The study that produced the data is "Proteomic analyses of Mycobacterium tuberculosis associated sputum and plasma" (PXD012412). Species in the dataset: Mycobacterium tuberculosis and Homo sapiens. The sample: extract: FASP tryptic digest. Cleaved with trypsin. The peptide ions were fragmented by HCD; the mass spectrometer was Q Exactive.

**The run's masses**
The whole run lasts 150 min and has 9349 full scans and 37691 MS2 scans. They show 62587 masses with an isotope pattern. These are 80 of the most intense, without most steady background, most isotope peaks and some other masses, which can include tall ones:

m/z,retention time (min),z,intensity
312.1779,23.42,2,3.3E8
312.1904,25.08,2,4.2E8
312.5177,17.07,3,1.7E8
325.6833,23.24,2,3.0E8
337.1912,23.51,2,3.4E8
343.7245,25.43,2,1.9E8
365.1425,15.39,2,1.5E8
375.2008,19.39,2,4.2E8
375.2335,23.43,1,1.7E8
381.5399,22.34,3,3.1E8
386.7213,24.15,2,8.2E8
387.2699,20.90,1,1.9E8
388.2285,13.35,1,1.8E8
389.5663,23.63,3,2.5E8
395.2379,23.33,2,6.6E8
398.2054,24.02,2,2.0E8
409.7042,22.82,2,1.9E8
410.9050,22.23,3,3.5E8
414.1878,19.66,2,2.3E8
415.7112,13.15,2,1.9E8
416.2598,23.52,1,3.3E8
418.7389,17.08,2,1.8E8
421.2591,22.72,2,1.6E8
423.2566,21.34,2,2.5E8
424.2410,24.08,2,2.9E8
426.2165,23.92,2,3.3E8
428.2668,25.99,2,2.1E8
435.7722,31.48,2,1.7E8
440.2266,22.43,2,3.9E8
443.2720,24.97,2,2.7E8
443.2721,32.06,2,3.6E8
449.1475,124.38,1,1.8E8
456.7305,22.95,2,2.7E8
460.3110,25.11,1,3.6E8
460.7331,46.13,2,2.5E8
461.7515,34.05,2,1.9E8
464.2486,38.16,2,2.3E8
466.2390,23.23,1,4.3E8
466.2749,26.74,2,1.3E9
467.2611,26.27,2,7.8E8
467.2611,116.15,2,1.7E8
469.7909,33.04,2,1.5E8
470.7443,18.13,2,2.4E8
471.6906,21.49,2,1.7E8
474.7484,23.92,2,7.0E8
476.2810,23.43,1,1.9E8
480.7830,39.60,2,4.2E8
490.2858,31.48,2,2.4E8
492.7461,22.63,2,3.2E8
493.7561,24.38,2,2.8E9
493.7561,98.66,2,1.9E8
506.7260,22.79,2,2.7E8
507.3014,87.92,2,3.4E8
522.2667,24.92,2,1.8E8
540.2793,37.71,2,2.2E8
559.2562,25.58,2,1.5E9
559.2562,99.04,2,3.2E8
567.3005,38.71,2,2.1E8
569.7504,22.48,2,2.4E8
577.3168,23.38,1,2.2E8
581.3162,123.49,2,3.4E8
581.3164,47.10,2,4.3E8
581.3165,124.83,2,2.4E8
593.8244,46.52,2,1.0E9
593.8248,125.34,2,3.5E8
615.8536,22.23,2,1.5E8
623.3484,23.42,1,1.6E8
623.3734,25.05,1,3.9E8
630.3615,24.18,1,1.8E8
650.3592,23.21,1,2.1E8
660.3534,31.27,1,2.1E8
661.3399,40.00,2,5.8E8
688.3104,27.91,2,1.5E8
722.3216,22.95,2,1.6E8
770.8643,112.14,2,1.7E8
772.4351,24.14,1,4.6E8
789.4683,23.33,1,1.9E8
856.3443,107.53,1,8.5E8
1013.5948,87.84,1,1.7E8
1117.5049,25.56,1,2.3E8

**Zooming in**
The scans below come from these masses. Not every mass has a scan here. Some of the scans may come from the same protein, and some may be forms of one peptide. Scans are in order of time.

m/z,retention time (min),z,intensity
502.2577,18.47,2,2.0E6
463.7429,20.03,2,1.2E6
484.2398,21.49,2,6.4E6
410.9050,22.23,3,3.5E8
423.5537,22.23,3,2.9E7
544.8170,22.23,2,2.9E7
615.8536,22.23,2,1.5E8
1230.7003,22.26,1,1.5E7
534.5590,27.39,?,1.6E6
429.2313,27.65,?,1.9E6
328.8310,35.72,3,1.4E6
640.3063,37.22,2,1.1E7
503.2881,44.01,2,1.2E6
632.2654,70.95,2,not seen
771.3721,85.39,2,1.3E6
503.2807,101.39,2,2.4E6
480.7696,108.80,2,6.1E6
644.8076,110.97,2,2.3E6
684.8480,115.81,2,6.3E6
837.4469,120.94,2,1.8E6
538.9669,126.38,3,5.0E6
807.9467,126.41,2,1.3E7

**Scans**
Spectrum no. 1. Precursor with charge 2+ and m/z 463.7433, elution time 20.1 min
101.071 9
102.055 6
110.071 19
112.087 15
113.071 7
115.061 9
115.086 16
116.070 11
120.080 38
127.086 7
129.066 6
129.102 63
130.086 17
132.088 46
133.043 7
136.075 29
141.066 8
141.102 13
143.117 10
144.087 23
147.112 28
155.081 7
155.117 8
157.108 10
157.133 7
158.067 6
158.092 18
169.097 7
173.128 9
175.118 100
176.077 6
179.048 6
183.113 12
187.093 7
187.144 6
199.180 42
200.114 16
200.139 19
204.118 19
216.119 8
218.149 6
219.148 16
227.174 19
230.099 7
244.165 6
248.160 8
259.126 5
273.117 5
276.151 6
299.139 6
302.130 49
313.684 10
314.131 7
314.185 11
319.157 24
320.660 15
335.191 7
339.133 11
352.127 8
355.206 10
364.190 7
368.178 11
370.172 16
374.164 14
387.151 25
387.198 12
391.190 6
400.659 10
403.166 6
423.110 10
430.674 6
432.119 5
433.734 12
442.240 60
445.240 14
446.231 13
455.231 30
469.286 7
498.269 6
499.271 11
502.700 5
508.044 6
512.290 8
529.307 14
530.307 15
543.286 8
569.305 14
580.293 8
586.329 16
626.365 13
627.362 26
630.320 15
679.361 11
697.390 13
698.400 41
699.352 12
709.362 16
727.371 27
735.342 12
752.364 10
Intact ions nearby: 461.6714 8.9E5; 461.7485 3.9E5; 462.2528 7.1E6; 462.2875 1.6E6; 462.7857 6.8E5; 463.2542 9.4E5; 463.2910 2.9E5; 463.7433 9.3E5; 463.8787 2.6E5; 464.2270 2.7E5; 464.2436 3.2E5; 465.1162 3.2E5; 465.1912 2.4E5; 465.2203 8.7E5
Assignments: 175.118 [y1], 455.231 [prec-NH3++], 727.371 [y7], 158.092 [y1-NH3], 200.114 [b1], 370.172 [y3-NH3], 709.362 [y7-H2O], 112.087 [imm(R-NH3)], 630.320 [y6], 387.198 [y3], 735.342 [b7-NH3], 368.178 [b7-NH3++], 157.108 [y1-H2O], 752.364 [b7], 543.286 [y5], 364.190 [y7++], 273.117 [y2-NH3]
Peptide: (+43.01)-RPSGVPDR (confidence 0.90)
Protein: Immunoglobulin lambda-1 light chain (P0DOX8) (or a close relative)

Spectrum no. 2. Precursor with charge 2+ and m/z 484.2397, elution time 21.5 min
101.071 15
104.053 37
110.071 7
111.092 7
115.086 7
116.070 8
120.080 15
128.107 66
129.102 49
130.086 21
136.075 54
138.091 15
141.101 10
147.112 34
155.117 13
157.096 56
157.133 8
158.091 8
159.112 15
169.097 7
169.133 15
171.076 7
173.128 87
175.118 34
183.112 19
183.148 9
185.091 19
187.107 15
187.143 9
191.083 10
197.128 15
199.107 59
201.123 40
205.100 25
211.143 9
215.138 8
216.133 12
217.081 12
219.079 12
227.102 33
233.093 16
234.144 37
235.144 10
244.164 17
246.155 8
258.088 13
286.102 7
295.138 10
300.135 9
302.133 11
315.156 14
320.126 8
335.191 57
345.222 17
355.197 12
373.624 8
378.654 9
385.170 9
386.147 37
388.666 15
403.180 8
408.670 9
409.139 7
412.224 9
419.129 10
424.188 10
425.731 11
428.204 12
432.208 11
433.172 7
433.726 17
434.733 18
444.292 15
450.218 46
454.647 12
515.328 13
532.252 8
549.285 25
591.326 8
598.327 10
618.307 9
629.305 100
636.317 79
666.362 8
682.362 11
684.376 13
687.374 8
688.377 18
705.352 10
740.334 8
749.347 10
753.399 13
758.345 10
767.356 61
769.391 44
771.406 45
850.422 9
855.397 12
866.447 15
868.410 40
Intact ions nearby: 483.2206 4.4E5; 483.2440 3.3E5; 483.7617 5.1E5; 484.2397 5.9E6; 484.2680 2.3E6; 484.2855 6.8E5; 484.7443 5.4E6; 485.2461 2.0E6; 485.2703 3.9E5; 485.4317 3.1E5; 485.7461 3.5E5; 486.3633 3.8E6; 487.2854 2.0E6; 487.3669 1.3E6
Assignments: 173.128 [a2], 636.317 [y6], 767.356 [y7], 335.191 [y3], 129.102 [y1-H2O], 450.218 [y4], 868.410 [y8], 201.123 [b2], 104.053 [imm(M)], 234.144 [y2], 147.112 [y1], 549.285 [y5], 130.086 [y1-NH3], 183.112 [b2-H2O], 216.133 [y2-H2O], 302.133 [int(SVD)], 432.208 [y4-H2O], 749.347 [y7-H2O], 618.307 [y6-H2O], 403.180 [int(SVDT)], 320.126 [int(TMS)], 433.172 [int(MSVD)]
Peptide: VTMSVDTSK (confidence 0.99)
Protein: Immunoglobulin heavy variable 4-28 (IGHV4-28, A0A0C4DH34)

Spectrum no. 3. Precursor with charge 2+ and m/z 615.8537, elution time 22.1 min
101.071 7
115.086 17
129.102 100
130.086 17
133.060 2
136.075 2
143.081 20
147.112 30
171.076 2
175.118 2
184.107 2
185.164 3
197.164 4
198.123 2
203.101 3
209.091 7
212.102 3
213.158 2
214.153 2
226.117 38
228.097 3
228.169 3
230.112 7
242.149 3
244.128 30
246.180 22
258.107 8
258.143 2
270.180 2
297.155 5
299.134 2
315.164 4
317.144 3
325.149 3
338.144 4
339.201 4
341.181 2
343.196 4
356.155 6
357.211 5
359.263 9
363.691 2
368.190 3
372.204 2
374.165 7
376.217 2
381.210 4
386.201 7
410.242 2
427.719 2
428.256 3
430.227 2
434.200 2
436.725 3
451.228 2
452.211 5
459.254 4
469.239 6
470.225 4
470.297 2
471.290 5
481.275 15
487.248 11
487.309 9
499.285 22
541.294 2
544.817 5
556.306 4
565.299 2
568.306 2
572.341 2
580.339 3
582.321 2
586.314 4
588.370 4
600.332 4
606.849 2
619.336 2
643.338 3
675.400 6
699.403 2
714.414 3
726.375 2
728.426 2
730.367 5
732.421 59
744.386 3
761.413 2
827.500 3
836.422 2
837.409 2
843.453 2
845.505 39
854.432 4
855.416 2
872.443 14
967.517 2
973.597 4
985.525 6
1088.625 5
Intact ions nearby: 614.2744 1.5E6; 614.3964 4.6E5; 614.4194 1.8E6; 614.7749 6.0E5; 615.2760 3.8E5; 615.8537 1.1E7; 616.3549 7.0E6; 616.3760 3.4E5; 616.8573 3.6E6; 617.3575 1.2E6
Assignments: 129.102 [y1-H2O], 732.421 [y7], 845.505 [y8], 244.128 [int(DK)], 147.112 [y1], 246.180 [y2], 499.285 [b5], 143.081 [b2], 115.086 [a2], 130.086 [y1-NH3], 481.275 [b5-H2O], 872.443 [b9], 359.263 [y3], 258.107 [b3], 230.112 [a3], 386.201 [b4], 101.071 [imm(Q)], 374.165 [int(GSTQ)], 675.400 [y6], 985.525 [b10], 357.211 [int(DKL)], 471.290 [a5], 1088.625 [y10], 544.817 [y10++], 588.370 [y5], 973.597 [y9], 854.432 [b9-H2O], 343.196 [int(TQI)], 556.306 [b6], 315.164 [int(ADK)], 228.169 [y2-H2O], 643.338 [b7], 368.190 [b4-H2O], 744.386 [b8], 317.144 [int(STQ)], 242.149 [int(QI)], 827.500 [y8-H2O], 714.414 [y7-H2O], 580.339 [y11++], 436.725 [b9++], 185.164 [int(IV-CO)], 726.375 [b8-H2O], 855.416 [b9-NH3], 427.719 [b9-H2O++], 299.134 [int(STQ-H2O)], 258.143 [int(LGS)], 470.297 [y4-NH3], 967.517 [b10-H2O], 363.691 [b8-H2O++], 214.153 [int(QI-CO)], 606.849 [prec-H2O++], 213.158 [int(IV)], 430.227 [int(STQI)]
Peptide: AADKLGSTQIVK (confidence 0.99)
Protein: BPI fold-containing family B member 1 (BPIFB1, Q8TDL5)

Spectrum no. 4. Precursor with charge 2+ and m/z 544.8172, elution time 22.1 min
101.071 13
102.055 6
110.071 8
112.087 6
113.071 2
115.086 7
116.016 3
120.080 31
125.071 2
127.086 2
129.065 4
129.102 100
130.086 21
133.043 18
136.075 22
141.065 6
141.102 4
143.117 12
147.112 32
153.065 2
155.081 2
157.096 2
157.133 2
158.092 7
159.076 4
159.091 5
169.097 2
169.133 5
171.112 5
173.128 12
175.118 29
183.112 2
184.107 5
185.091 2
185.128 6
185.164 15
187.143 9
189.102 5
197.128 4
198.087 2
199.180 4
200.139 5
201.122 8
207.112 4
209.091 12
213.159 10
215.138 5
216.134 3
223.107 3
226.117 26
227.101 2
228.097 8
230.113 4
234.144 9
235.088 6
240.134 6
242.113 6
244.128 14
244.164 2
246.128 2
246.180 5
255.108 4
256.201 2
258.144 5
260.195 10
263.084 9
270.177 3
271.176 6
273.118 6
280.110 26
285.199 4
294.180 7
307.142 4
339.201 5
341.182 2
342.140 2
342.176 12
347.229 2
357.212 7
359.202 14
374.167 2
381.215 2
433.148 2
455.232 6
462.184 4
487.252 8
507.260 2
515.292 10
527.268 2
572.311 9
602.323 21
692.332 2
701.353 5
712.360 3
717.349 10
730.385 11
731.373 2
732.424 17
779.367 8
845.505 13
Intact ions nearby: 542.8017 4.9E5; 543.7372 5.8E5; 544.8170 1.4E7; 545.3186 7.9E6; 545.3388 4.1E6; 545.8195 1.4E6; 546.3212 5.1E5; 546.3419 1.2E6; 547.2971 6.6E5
Compared with scan 3, this peptide measures about 142.07 Da lighter. The two peak together, so the shorter may have broken off the longer in the ion source. The peaks in common include that scan's y1, y2, y7 and y8. Moved by the same mass: scan 3's b4 to 244.128 (b2 here), b5 to 357.212 (b3 here).
Assignments: 129.102 [y1-H2O], 147.112 [y1], 226.117 [b2-H2O], 130.086 [y1-NH3], 732.424 [y7], 244.128 [b2], 101.071 [imm(Q)], 845.505 [y8], 357.212 [b3], 240.134 [int(LGS-H2O)], 258.144 [int(LGS)], 246.180 [y2], 339.201 [b3-H2O], 216.134 [a2], 712.360 [b7-H2O], 227.101 [b2-NH3], 374.167 [int(GSTQ)]
Peptide: DKLGSTQIVK (confidence 0.99)
Protein: BPI fold-containing family B member 1 (BPIFB1, Q8TDL5)

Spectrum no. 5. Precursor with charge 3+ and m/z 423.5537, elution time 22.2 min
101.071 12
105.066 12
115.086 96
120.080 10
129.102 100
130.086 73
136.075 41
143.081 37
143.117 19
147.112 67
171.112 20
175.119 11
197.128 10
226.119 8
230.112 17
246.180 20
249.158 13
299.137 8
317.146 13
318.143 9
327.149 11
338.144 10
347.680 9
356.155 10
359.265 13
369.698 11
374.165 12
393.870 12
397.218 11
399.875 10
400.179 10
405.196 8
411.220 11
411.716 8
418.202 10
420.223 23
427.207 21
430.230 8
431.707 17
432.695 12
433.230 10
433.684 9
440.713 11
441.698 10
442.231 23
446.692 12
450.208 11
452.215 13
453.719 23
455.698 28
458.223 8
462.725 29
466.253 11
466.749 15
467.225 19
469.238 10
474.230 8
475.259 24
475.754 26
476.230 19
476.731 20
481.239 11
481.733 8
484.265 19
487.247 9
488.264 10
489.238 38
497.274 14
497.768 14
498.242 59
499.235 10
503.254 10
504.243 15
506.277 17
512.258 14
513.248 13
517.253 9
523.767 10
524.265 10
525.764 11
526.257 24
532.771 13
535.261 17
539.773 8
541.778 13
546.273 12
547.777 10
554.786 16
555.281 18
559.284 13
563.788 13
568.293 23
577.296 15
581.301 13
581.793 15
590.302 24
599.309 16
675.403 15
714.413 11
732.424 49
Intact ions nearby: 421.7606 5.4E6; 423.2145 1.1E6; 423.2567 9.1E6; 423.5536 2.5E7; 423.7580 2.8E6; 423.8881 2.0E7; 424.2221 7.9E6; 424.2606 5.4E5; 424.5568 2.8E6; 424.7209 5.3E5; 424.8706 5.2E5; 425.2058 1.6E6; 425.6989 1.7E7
Assignments: no assignments
Peptide: not identified

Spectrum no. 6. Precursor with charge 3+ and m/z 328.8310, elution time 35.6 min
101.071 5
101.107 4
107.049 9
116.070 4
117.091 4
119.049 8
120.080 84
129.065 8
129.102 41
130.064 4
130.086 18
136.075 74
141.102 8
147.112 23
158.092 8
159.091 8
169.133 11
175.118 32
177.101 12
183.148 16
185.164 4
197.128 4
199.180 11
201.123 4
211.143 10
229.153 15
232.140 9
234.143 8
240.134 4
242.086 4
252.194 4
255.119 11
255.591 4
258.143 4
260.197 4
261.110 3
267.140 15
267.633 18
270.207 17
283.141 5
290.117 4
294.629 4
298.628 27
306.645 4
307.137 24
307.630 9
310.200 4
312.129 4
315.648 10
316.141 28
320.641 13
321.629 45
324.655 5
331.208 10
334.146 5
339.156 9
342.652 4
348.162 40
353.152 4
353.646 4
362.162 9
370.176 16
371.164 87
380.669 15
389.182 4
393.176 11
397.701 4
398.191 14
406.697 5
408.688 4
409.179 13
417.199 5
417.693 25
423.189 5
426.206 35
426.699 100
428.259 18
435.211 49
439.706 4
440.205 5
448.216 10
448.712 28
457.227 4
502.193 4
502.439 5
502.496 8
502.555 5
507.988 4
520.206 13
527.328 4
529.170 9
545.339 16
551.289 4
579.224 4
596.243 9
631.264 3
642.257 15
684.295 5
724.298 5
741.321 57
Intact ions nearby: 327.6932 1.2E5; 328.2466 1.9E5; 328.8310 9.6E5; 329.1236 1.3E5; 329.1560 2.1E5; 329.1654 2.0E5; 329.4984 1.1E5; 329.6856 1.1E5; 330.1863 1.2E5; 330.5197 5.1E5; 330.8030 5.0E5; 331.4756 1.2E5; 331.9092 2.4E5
Assignments: no assignments
Peptide: no reliable match

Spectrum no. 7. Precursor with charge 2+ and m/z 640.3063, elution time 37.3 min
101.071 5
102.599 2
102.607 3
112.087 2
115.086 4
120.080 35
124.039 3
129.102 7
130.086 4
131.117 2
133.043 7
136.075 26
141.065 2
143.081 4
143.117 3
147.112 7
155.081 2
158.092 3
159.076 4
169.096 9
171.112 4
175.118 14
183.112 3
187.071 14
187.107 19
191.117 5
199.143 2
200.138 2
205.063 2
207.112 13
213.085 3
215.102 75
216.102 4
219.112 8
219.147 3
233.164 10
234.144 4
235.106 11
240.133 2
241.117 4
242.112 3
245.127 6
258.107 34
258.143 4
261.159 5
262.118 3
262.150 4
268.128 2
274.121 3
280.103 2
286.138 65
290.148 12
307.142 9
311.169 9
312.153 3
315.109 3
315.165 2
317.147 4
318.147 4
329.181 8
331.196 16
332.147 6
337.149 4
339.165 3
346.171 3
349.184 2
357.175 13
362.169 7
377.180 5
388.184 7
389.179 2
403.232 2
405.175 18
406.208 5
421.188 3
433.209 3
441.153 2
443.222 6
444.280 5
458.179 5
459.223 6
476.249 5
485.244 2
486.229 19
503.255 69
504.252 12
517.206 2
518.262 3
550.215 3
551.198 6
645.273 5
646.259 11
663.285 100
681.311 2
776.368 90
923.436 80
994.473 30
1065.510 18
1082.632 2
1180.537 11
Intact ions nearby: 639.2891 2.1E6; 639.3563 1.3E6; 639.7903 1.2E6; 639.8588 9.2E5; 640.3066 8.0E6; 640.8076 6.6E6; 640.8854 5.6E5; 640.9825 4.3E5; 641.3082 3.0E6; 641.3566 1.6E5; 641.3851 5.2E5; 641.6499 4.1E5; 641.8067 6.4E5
Assignments: 663.285 [y6], 776.368 [y7], 923.436 [y8], 215.102 [b2], 503.255 [y5], 286.138 [b3], 120.080 [imm(F)], 258.107 [int(DAA)], 994.473 [y9], 486.229 [b5-H2O], 187.107 [a2], 405.175 [int(DAAF)], 1065.510 [y10], 175.118 [y1], 187.071 [int(DA)], 357.175 [b4], 290.148 [int(AAF)], 1180.537 [y11], 646.259 [y6-NH3], 233.164 [int(FI-CO)], 219.112 [int(AF)], 329.181 [a4], 133.043 [imm(C(cam))], 245.127 [y2-NH3], 332.147 [y6++], 191.117 [int(AF-CO)], 645.273 [y6-H2O], 261.159 [int(FI)], 143.081 [int(AA)], 258.143 [a3], 262.150 [y2], 115.086 [int(AA-CO)], 159.076 [int(DA-CO)], 274.121 [int(IC(+57.02))], 339.165 [b4-H2O], 315.109 [int(C(+57.02)PG)], 421.188 [int(FIC(+57.02))], 242.112 [int(PGS)], 158.092 [y1-NH3], 389.179 [y4-NH3], 155.081 [int(PG)], 485.244 [y5-H2O], 349.184 [y3], 403.232 [int(AAFI)], 268.128 [b3-H2O], 112.087 [imm(R-NH3)]
Peptide: VDAAFIC(+57.02)PGSSR (confidence 0.99)
Protein: Hemopexin (HPX, P02790)

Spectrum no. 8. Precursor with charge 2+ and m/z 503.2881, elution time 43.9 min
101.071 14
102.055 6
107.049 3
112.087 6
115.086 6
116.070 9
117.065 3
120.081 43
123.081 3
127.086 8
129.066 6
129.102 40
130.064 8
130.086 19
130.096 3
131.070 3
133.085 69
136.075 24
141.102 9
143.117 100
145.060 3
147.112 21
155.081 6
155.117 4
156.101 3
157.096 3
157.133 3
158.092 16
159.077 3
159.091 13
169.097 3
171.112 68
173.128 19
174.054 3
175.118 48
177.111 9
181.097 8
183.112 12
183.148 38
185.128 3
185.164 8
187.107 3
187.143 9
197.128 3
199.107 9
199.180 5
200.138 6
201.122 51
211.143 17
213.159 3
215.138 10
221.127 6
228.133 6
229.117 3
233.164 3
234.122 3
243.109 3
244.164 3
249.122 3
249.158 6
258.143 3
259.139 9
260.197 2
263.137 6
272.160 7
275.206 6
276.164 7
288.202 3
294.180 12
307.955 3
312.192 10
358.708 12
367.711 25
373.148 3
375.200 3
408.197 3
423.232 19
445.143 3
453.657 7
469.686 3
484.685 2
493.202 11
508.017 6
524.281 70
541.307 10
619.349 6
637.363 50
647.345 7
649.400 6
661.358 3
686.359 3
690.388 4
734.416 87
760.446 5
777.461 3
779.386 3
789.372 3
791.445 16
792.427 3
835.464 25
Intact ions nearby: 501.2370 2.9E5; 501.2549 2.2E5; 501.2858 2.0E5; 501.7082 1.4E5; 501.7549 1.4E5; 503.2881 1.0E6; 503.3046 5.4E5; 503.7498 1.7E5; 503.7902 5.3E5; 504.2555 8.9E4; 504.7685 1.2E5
Assignments: 143.117 [a2], 734.416 [y6], 524.281 [y4], 171.112 [b2], 201.122 [int(VT)], 637.363 [y5], 175.118 [y1], 120.081 [imm(F)], 183.148 [int(PL-CO)], 835.464 [y7], 367.711 [y6++], 173.128 [int(VT-CO)], 423.232 [y3], 211.143 [int(PL)], 158.092 [y1-NH3], 294.180 [int(TPL-H2O)], 183.112 [int(VT-H2O)], 358.708 [y6-H2O++], 312.192 [int(TPL)], 215.138 [int(LT)], 199.107 [int(TP)], 187.143 [int(LT-CO)], 259.139 [y2-NH3], 181.097 [int(TP-H2O)], 272.160 [b3], 276.164 [y2], 619.349 [y5-H2O], 221.127 [int(TF-CO)], 112.087 [imm(R-NH3)], 197.128 [int(LT-H2O)], 249.122 [int(TF)], 244.164 [a3]
Peptide: AVTPLTFTR (confidence 0.99)
Protein: Matrix metalloproteinase-9 (MMP9, P14780)

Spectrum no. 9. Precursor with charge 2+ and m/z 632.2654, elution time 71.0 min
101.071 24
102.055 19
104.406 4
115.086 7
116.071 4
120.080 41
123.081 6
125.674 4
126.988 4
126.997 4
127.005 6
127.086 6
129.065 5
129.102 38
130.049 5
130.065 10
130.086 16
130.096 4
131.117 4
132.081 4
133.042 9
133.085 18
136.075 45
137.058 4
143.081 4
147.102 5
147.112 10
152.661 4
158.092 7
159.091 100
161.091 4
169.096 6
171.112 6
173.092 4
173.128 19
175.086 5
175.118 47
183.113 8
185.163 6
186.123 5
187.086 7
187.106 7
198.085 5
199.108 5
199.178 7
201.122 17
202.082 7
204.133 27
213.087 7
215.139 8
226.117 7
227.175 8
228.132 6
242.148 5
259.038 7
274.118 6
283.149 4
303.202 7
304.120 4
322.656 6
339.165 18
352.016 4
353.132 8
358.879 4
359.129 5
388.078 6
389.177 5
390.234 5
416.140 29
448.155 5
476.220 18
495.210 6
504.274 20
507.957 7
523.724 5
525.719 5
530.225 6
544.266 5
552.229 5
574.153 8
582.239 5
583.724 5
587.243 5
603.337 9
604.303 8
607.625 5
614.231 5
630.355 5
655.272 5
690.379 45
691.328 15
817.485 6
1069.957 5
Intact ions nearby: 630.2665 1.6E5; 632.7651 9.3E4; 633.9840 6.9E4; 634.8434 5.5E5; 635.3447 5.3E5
Assignments: 159.091 [imm(W)], 690.379 [y7], 129.102 [y1-H2O], 204.133 [y2], 504.274 [y5], 102.055 [imm(E)], 130.086 [y1-NH3], 147.112 [y1], 603.337 [y6], 574.153 [b4], 259.038 [b2], 303.202 [y3], 187.106 [y2-NH3], 388.078 [b3], 390.234 [y4], 186.123 [y2-H2O]
Peptide: C(+39.99)DEWSVNSVGK (confidence 0.75); alternatively something else (confidence 0.25)
Protein: Serotransferrin (TF, P02787), if the peptide is right

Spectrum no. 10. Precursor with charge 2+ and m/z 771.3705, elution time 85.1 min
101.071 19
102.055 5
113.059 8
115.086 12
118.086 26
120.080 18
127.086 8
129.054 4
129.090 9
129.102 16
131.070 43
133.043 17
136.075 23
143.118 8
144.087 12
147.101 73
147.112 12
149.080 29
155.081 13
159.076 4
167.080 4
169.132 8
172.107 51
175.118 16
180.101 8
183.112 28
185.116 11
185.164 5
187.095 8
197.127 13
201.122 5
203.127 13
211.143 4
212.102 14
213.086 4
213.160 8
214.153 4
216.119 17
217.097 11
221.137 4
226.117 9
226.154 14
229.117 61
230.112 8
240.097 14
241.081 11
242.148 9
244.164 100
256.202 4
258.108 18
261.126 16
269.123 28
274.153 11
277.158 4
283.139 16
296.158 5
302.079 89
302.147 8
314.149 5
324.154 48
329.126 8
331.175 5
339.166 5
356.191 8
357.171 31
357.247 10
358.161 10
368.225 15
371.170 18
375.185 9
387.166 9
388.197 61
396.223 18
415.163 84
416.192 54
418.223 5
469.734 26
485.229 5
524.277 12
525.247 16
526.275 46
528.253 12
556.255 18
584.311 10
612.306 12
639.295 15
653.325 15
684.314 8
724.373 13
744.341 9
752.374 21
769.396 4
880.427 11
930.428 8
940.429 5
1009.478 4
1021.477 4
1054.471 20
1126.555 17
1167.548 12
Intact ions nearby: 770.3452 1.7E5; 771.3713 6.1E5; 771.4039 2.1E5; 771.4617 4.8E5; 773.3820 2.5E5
Assignments: 388.197 [a5], 229.117 [y2-H2O], 416.192 [b5], 357.171 [y3-H2O], 269.123 [b4], 118.086 [y1], 1054.471 [b12], 101.071 [imm(Q)], 120.080 [imm(F)], 133.043 [imm(C(cam))], 1126.555 [y11], 212.102 [b3], 1167.548 [b13], 612.306 [b7], 358.161 [y3-NH3], 375.185 [y3], 930.428 [y9], 940.429 [b10], 102.055 [imm(E)]
Peptide: GGPGFPVC(+57.02)PAGGIQEV (confidence 0.99)
Protein: Keratin, type II cytoskeletal 4 (KRT4, P19013) (or a close relative), a common contaminant

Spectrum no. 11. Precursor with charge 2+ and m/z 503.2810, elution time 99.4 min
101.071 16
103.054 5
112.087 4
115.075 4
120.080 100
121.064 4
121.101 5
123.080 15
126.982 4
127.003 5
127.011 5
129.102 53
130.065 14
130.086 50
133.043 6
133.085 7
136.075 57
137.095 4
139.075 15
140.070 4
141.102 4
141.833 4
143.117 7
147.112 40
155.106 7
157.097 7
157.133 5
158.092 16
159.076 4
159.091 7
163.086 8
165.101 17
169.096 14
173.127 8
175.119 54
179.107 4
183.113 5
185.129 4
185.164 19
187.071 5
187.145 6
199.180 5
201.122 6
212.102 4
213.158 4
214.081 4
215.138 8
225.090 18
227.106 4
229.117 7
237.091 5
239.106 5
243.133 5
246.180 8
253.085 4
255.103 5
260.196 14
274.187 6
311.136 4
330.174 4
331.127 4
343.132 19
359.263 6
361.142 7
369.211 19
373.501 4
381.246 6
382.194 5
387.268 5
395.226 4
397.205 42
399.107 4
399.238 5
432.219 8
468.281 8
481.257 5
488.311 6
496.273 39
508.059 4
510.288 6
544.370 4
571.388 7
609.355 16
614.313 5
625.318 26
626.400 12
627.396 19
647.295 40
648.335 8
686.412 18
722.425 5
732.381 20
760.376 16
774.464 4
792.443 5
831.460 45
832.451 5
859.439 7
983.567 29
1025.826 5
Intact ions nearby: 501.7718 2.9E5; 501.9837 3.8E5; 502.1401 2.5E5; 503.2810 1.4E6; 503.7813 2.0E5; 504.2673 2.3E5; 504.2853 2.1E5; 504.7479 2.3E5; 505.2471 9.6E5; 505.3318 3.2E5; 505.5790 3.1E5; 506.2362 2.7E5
Assignments: 129.102 [y1-H2O], 130.086 [y1-NH3], 147.112 [y1], 647.295 [b7], 732.381 [a8], 760.376 [b8], 246.180 [y2], 359.263 [y3], 187.071 [b2], 159.076 [a2], 331.127 [b4]
Peptide: GESGKSTIVK (confidence 0.40); alternatively something else (confidence 0.60)
Protein: Guanine nucleotide-binding protein G(s) subunit alpha isoforms short (GNAS, P63092) (or a close relative), if the peptide is right

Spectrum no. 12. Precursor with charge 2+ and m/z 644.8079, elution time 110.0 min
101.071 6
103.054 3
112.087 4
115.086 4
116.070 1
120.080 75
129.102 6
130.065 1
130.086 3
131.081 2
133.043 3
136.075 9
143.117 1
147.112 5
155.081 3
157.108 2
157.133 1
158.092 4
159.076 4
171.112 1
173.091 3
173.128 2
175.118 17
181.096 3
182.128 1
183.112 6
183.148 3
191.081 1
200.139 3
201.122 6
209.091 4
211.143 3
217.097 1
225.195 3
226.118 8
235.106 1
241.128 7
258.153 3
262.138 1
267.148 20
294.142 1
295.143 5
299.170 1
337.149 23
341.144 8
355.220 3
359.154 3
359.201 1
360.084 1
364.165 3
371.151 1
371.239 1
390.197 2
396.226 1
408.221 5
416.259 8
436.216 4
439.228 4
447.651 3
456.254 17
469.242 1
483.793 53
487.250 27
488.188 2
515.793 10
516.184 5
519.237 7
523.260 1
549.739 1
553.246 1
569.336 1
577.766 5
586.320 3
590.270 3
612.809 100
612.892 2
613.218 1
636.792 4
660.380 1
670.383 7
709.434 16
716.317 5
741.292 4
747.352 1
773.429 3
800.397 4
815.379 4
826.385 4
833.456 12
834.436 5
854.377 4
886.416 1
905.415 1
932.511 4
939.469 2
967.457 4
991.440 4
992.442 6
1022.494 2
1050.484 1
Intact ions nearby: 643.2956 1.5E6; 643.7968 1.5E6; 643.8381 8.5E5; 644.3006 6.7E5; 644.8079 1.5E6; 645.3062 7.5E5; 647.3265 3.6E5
Assignments: 612.809 [prec-CH4SO++], 483.793 [y8-CH4SO++], 175.118 [y1], 709.434 [y6-CH4SO], 515.793 [y8++], 101.071 [imm(Q)], 516.184 [b4], 112.087 [imm(R-NH3)], 826.385 [a7], 854.377 [b7], 158.092 [y1-NH3], 741.292 [b6], 967.457 [b8], 258.153 [y2-CH4SO], 773.429 [y6], 157.108 [y1-H2O], 488.188 [a4], 939.469 [a8], 360.084 [b3], 371.239 [y3-CH4SO], 371.151 [b6++]
Peptide: C(+39.99)DTRPQLLM(+15.99)R (confidence 0.40); alternatively something else (confidence 0.60)
Protein: Integrin beta-2 (ITGB2, P05107), if the peptide is right

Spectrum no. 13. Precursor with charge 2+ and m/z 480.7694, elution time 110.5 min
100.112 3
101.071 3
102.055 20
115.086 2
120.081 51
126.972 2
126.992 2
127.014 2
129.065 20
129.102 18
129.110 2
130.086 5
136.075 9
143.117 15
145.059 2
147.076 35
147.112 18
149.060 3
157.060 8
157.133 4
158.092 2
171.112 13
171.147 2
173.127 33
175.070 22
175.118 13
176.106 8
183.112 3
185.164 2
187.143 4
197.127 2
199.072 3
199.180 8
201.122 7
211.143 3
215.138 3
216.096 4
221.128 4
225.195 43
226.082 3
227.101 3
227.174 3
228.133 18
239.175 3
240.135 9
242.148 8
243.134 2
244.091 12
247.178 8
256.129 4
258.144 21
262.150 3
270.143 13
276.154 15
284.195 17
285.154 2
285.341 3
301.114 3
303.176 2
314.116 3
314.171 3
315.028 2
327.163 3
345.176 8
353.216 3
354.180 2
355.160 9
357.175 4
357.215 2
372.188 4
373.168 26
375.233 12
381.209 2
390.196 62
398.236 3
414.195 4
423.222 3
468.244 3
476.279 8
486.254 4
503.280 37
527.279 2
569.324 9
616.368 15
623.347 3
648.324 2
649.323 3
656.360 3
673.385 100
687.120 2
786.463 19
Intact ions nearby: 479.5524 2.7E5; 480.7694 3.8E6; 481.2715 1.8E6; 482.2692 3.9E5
Assignments: 673.385 [y6], 390.196 [y3], 503.280 [y4], 147.076 [a2], 173.127 [int(SI-CO)], 373.168 [y3-NH3], 175.070 [b2], 258.144 [y2-H2O], 102.055 [imm(E)], 786.463 [y7], 147.112 [y1], 129.102 [y1-H2O], 228.133 [int(IN)], 284.195 [int(IGL)], 616.368 [y5], 276.154 [y2], 143.117 [int(IG-CO)], 270.143 [b3-H2O], 171.112 [int(IG)], 244.091 [int(NE)], 199.180 [int(LI-CO)], 157.060 [b2-H2O], 345.176 [b4], 201.122 [int(SI)], 130.086 [y1-NH3], 486.254 [y4-NH3], 216.096 [int(NE-CO)], 357.175 [int(INE)], 372.188 [y3-H2O], 327.163 [b4-H2O], 226.082 [int(NE-H2O)], 183.112 [int(SI-H2O)], 227.174 [int(LI)], 398.236 [int(GLIN)], 656.360 [y6-NH3]
Peptide: SSIGLINEK (confidence 0.99)
Protein: BPI fold-containing family B member 1 (BPIFB1, Q8TDL5)

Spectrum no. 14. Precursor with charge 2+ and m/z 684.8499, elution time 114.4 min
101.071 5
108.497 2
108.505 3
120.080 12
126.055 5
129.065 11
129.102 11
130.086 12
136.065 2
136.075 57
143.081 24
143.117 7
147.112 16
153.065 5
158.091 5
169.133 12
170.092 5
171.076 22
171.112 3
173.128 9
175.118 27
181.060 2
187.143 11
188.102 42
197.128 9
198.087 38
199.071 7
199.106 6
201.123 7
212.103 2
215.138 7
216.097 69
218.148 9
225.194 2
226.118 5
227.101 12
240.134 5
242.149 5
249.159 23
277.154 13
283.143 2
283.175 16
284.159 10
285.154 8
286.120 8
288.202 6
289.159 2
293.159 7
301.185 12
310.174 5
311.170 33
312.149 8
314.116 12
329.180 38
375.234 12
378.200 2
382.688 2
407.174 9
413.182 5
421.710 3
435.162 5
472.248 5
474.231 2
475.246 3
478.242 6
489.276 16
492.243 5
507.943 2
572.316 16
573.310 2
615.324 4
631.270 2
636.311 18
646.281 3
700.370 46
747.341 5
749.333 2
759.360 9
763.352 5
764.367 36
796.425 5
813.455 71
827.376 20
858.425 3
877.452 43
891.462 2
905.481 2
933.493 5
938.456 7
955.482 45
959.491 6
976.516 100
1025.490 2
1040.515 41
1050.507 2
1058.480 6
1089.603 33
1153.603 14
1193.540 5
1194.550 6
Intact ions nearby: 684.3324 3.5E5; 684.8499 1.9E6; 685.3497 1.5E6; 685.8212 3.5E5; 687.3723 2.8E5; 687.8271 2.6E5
Assignments: 976.516 [y8-CH4SO], 813.455 [y7-CH4SO], 216.097 [b2], 136.075 [imm(Y)], 700.370 [y6-CH4SO], 877.452 [y7], 188.102 [a2], 1040.515 [y8], 198.087 [b2-H2O], 329.180 [b3], 764.367 [y6], 1089.603 [y9-CH4SO], 311.170 [b3-H2O], 175.118 [y1], 249.159 [int(LY-CO)], 636.311 [y5], 572.316 [y5-CH4SO], 489.276 [y4], 1153.603 [y9], 277.154 [int(LY)], 375.234 [y3], 301.185 [a3], 187.143 [int(TL-CO)], 197.128 [int(TL-H2O)], 173.128 [int(SL-CO)], 215.138 [int(TL)], 201.123 [int(SL)], 199.071 [b2-NH3], 288.202 [y2], 492.243 [b4], 747.341 [y6-NH3], 101.071 [imm(Q)], 158.091 [y1-NH3], 472.248 [y4-NH3], 242.149 [int(LQ)], 474.231 [b4-H2O], 382.688 [y6++], 378.200 [int(TLY)]
Peptide: NTLYLQM(+15.99)NSLR (confidence 0.99)
Protein: Immunoglobulin heavy variable 3-30-3 (IGHV3-30-3, P0DP02) (or a close relative)

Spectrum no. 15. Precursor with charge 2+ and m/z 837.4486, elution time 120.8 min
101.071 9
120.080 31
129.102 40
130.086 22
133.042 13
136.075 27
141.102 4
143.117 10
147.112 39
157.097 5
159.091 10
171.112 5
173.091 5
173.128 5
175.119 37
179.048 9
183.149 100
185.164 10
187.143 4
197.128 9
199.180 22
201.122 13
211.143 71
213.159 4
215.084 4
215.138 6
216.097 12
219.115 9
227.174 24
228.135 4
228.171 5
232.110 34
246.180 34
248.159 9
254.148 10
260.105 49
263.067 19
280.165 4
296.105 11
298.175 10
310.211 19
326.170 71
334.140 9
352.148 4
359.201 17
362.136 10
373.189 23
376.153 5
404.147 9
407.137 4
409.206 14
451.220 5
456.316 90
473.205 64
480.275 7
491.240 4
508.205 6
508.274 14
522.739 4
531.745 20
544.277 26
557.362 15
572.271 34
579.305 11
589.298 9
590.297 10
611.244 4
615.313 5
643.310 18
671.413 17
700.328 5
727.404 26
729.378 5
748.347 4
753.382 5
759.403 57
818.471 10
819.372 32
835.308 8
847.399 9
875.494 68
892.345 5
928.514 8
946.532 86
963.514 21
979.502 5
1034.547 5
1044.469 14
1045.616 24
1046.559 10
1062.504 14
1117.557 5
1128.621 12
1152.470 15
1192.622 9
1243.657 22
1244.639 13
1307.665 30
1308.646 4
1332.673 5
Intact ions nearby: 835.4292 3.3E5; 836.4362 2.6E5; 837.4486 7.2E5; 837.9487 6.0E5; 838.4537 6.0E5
Assignments: 456.316 [y4], 946.532 [y9], 326.170 [int(PLD)], 875.494 [y8], 473.205 [int(PLDM(+15.99))], 759.403 [y14++], 129.102 [a1], 147.112 [y1], 572.271 [int(PLDM(+15.99)V)], 246.180 [y2], 120.080 [imm(F)], 1307.665 [y12], 727.404 [y14-CH4SO++], 1243.657 [y12-CH4SO], 130.086 [y1-NH3], 310.211 [int(PLV)], 643.310 [int(PLDM(+15.99)VA)], 671.413 [y6], 557.362 [y5], 362.136 [int(DM(+15.99)V)], 254.148 [b2], 818.471 [y7], 1192.622 [y11], 928.514 [y9-H2O], 228.171 [y2-H2O], 157.097 [b1], 376.153 [int(LDM(+15.99))], 228.135 [int(VAG)]
Peptide: (+43.01)-IPLDM(+15.99)VAGFNTPLVK (confidence 0.90)
Protein: BPI fold-containing family B member 1 (BPIFB1, Q8TDL5)

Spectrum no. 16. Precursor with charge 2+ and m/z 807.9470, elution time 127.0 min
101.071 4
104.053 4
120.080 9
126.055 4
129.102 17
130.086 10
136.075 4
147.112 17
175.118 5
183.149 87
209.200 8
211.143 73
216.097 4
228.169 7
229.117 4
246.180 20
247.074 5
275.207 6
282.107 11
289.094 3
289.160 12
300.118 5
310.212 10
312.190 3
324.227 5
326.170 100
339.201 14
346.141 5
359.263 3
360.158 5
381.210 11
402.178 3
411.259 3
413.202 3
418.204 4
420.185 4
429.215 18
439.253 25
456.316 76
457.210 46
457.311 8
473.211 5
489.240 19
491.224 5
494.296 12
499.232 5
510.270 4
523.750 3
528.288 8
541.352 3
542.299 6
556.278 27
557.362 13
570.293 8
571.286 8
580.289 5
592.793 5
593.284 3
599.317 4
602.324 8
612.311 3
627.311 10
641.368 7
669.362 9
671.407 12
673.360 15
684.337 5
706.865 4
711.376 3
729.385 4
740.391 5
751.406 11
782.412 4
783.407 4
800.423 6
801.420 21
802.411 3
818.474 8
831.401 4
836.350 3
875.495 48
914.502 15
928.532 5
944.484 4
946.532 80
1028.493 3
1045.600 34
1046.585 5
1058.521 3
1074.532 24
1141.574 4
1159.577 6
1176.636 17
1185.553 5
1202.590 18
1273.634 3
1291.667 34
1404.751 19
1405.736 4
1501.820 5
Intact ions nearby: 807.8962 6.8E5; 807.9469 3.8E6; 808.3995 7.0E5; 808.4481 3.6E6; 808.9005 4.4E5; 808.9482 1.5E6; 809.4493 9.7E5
Against scan 15, the neutral mass is about 59.00 Da lighter. Shared peaks include scan 15's y1, y2, y4, y5, y6, y7, y8 and y9.
Assignments: 326.170 [int(PLD)], 183.149 [a2], 946.532 [y9], 456.316 [y4], 211.143 [b2], 875.495 [y8], 457.210 [int(PLDM)], 1045.600 [y10], 1291.667 [y12], 556.278 [int(PLDMV)], 439.253 [b4], 246.180 [y2], 1404.751 [y13], 147.112 [y1], 1176.636 [y11], 129.102 [y1-H2O], 557.362 [y5], 671.407 [y6], 751.406 [y14++], 310.212 [int(PLV)], 130.086 [y1-NH3], 627.311 [int(PLDMVA)], 120.080 [imm(F)], 669.362 [b6], 818.474 [y7], 570.293 [b5], 641.368 [a6], 228.169 [y2-H2O], 542.299 [a5], 1159.577 [b11], 346.141 [int(DMV)], 360.158 [int(LDM)], 247.074 [int(DM)], 324.227 [b3], 944.484 [b9], 216.097 [int(NT)], 1141.574 [b11-H2O], 229.117 [int(LD)], 104.053 [imm(M)], 420.185 [int(GFNT)], 312.190 [int(TPL)], 359.263 [y3], 411.259 [a4], 1058.521 [b10]
Peptide: IPLDMVAGFNTPLVK (confidence 0.99)
Protein: BPI fold-containing family B member 1 (BPIFB1, Q8TDL5)

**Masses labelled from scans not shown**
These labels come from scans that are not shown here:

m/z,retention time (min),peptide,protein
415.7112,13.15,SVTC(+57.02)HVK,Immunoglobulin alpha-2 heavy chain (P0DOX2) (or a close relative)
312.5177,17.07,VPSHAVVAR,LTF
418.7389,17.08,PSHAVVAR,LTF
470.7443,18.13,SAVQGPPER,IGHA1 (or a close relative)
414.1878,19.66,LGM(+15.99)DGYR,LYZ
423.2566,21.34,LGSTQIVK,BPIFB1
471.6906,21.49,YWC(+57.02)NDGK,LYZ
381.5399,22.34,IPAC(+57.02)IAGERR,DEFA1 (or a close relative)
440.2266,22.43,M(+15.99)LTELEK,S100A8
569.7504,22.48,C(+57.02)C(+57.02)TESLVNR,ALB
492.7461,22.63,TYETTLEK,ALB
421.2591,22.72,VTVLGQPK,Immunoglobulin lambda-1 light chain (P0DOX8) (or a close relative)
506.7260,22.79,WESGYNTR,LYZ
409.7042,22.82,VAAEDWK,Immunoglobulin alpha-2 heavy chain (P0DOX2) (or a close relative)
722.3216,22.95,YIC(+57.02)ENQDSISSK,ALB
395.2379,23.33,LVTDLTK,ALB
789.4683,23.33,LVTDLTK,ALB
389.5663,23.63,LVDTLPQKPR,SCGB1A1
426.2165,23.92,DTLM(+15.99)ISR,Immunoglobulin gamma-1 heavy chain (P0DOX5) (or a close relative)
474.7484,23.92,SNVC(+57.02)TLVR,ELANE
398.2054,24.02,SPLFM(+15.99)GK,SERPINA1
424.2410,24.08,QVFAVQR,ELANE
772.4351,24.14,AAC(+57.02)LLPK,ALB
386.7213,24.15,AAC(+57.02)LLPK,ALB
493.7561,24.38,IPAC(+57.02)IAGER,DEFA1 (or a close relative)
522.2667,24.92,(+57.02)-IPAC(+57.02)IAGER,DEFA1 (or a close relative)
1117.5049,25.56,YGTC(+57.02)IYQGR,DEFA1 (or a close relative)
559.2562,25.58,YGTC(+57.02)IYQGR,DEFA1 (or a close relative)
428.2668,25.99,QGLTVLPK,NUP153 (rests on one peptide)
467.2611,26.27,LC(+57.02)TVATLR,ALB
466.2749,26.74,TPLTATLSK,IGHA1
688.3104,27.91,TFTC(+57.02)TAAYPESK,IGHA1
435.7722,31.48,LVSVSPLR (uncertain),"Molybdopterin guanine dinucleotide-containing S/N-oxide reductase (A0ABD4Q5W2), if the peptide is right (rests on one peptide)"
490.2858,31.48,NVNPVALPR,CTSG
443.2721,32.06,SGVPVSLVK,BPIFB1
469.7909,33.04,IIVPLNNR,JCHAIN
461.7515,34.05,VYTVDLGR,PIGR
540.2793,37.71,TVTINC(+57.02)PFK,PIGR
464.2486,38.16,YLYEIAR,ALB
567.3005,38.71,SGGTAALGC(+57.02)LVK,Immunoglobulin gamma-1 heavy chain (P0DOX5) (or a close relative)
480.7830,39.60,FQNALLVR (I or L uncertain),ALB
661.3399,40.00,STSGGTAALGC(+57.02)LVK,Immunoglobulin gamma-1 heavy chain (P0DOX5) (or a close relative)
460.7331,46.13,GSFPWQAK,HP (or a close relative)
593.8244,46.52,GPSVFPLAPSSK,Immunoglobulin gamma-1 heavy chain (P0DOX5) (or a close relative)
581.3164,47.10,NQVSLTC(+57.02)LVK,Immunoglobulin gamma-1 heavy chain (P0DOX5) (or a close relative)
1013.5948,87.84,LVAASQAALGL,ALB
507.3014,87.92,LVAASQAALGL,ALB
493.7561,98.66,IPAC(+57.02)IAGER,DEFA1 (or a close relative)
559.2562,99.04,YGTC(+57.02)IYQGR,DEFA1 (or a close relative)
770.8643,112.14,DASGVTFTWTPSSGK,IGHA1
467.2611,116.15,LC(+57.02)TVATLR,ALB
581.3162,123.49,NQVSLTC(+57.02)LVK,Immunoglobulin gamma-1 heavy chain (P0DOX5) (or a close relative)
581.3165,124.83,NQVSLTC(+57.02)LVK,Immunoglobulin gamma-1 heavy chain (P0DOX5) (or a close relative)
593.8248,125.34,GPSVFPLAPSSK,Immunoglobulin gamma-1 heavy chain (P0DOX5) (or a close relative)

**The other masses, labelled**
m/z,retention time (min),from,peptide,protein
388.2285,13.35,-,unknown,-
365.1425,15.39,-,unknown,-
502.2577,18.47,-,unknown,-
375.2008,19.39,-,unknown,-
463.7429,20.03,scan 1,(+43.01)-RPSGVPDR,Immunoglobulin lambda-1 light chain (P0DOX8) (or a close relative)
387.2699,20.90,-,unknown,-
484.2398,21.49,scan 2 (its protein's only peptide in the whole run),VTMSVDTSK,IGHV4-28 (rests on one peptide)
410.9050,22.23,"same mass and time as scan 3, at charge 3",AADKLGSTQIVK,BPIFB1
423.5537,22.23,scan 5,unknown,-
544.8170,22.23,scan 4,DKLGSTQIVK,BPIFB1
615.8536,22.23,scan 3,AADKLGSTQIVK,BPIFB1
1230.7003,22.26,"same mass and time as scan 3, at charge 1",AADKLGSTQIVK,BPIFB1
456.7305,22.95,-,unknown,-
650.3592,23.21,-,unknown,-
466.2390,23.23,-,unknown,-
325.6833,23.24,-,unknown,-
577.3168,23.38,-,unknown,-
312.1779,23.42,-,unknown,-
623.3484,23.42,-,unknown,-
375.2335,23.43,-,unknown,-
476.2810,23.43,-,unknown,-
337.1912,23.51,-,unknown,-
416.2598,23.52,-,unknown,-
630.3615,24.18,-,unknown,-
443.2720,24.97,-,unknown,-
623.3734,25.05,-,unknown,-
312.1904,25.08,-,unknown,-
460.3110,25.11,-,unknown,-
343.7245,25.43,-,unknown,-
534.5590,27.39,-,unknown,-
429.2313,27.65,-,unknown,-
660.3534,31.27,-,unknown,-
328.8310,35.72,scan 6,unknown,-
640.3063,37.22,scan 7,VDAAFIC(+57.02)PGSSR,HPX
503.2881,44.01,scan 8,AVTPLTFTR,MMP9
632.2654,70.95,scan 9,C(+39.99)DEWSVNSVGK (uncertain),"TF, if the peptide is right"
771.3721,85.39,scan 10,GGPGFPVC(+57.02)PAGGIQEV,"KRT4 (or a close relative), a contaminant"
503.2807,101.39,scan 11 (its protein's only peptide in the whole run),GESGKSTIVK (only a guess),"GNAS (or a close relative), if the peptide is right (rests on one peptide)"
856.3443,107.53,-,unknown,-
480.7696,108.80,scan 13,SSIGLINEK,BPIFB1
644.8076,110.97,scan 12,C(+39.99)DTRPQLLM(+15.99)R (only a guess),"ITGB2, if the peptide is right"
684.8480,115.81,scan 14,NTLYLQM(+15.99)NSLR,IGHV3-30-3 (or a close relative)
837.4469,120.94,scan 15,(+43.01)-IPLDM(+15.99)VAGFNTPLVK,BPIFB1
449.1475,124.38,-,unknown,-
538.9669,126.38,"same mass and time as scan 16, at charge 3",IPLDMVAGFNTPLVK,BPIFB1
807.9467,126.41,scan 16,IPLDMVAGFNTPLVK,BPIFB1

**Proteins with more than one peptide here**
- Scans 3, 4, 13, 15 and 16: 4 peptides of BPI fold-containing family B member 1 (BPIFB1, Q8TDL5). These scans cover residues 112-126 and 319-339 of its 484 residues.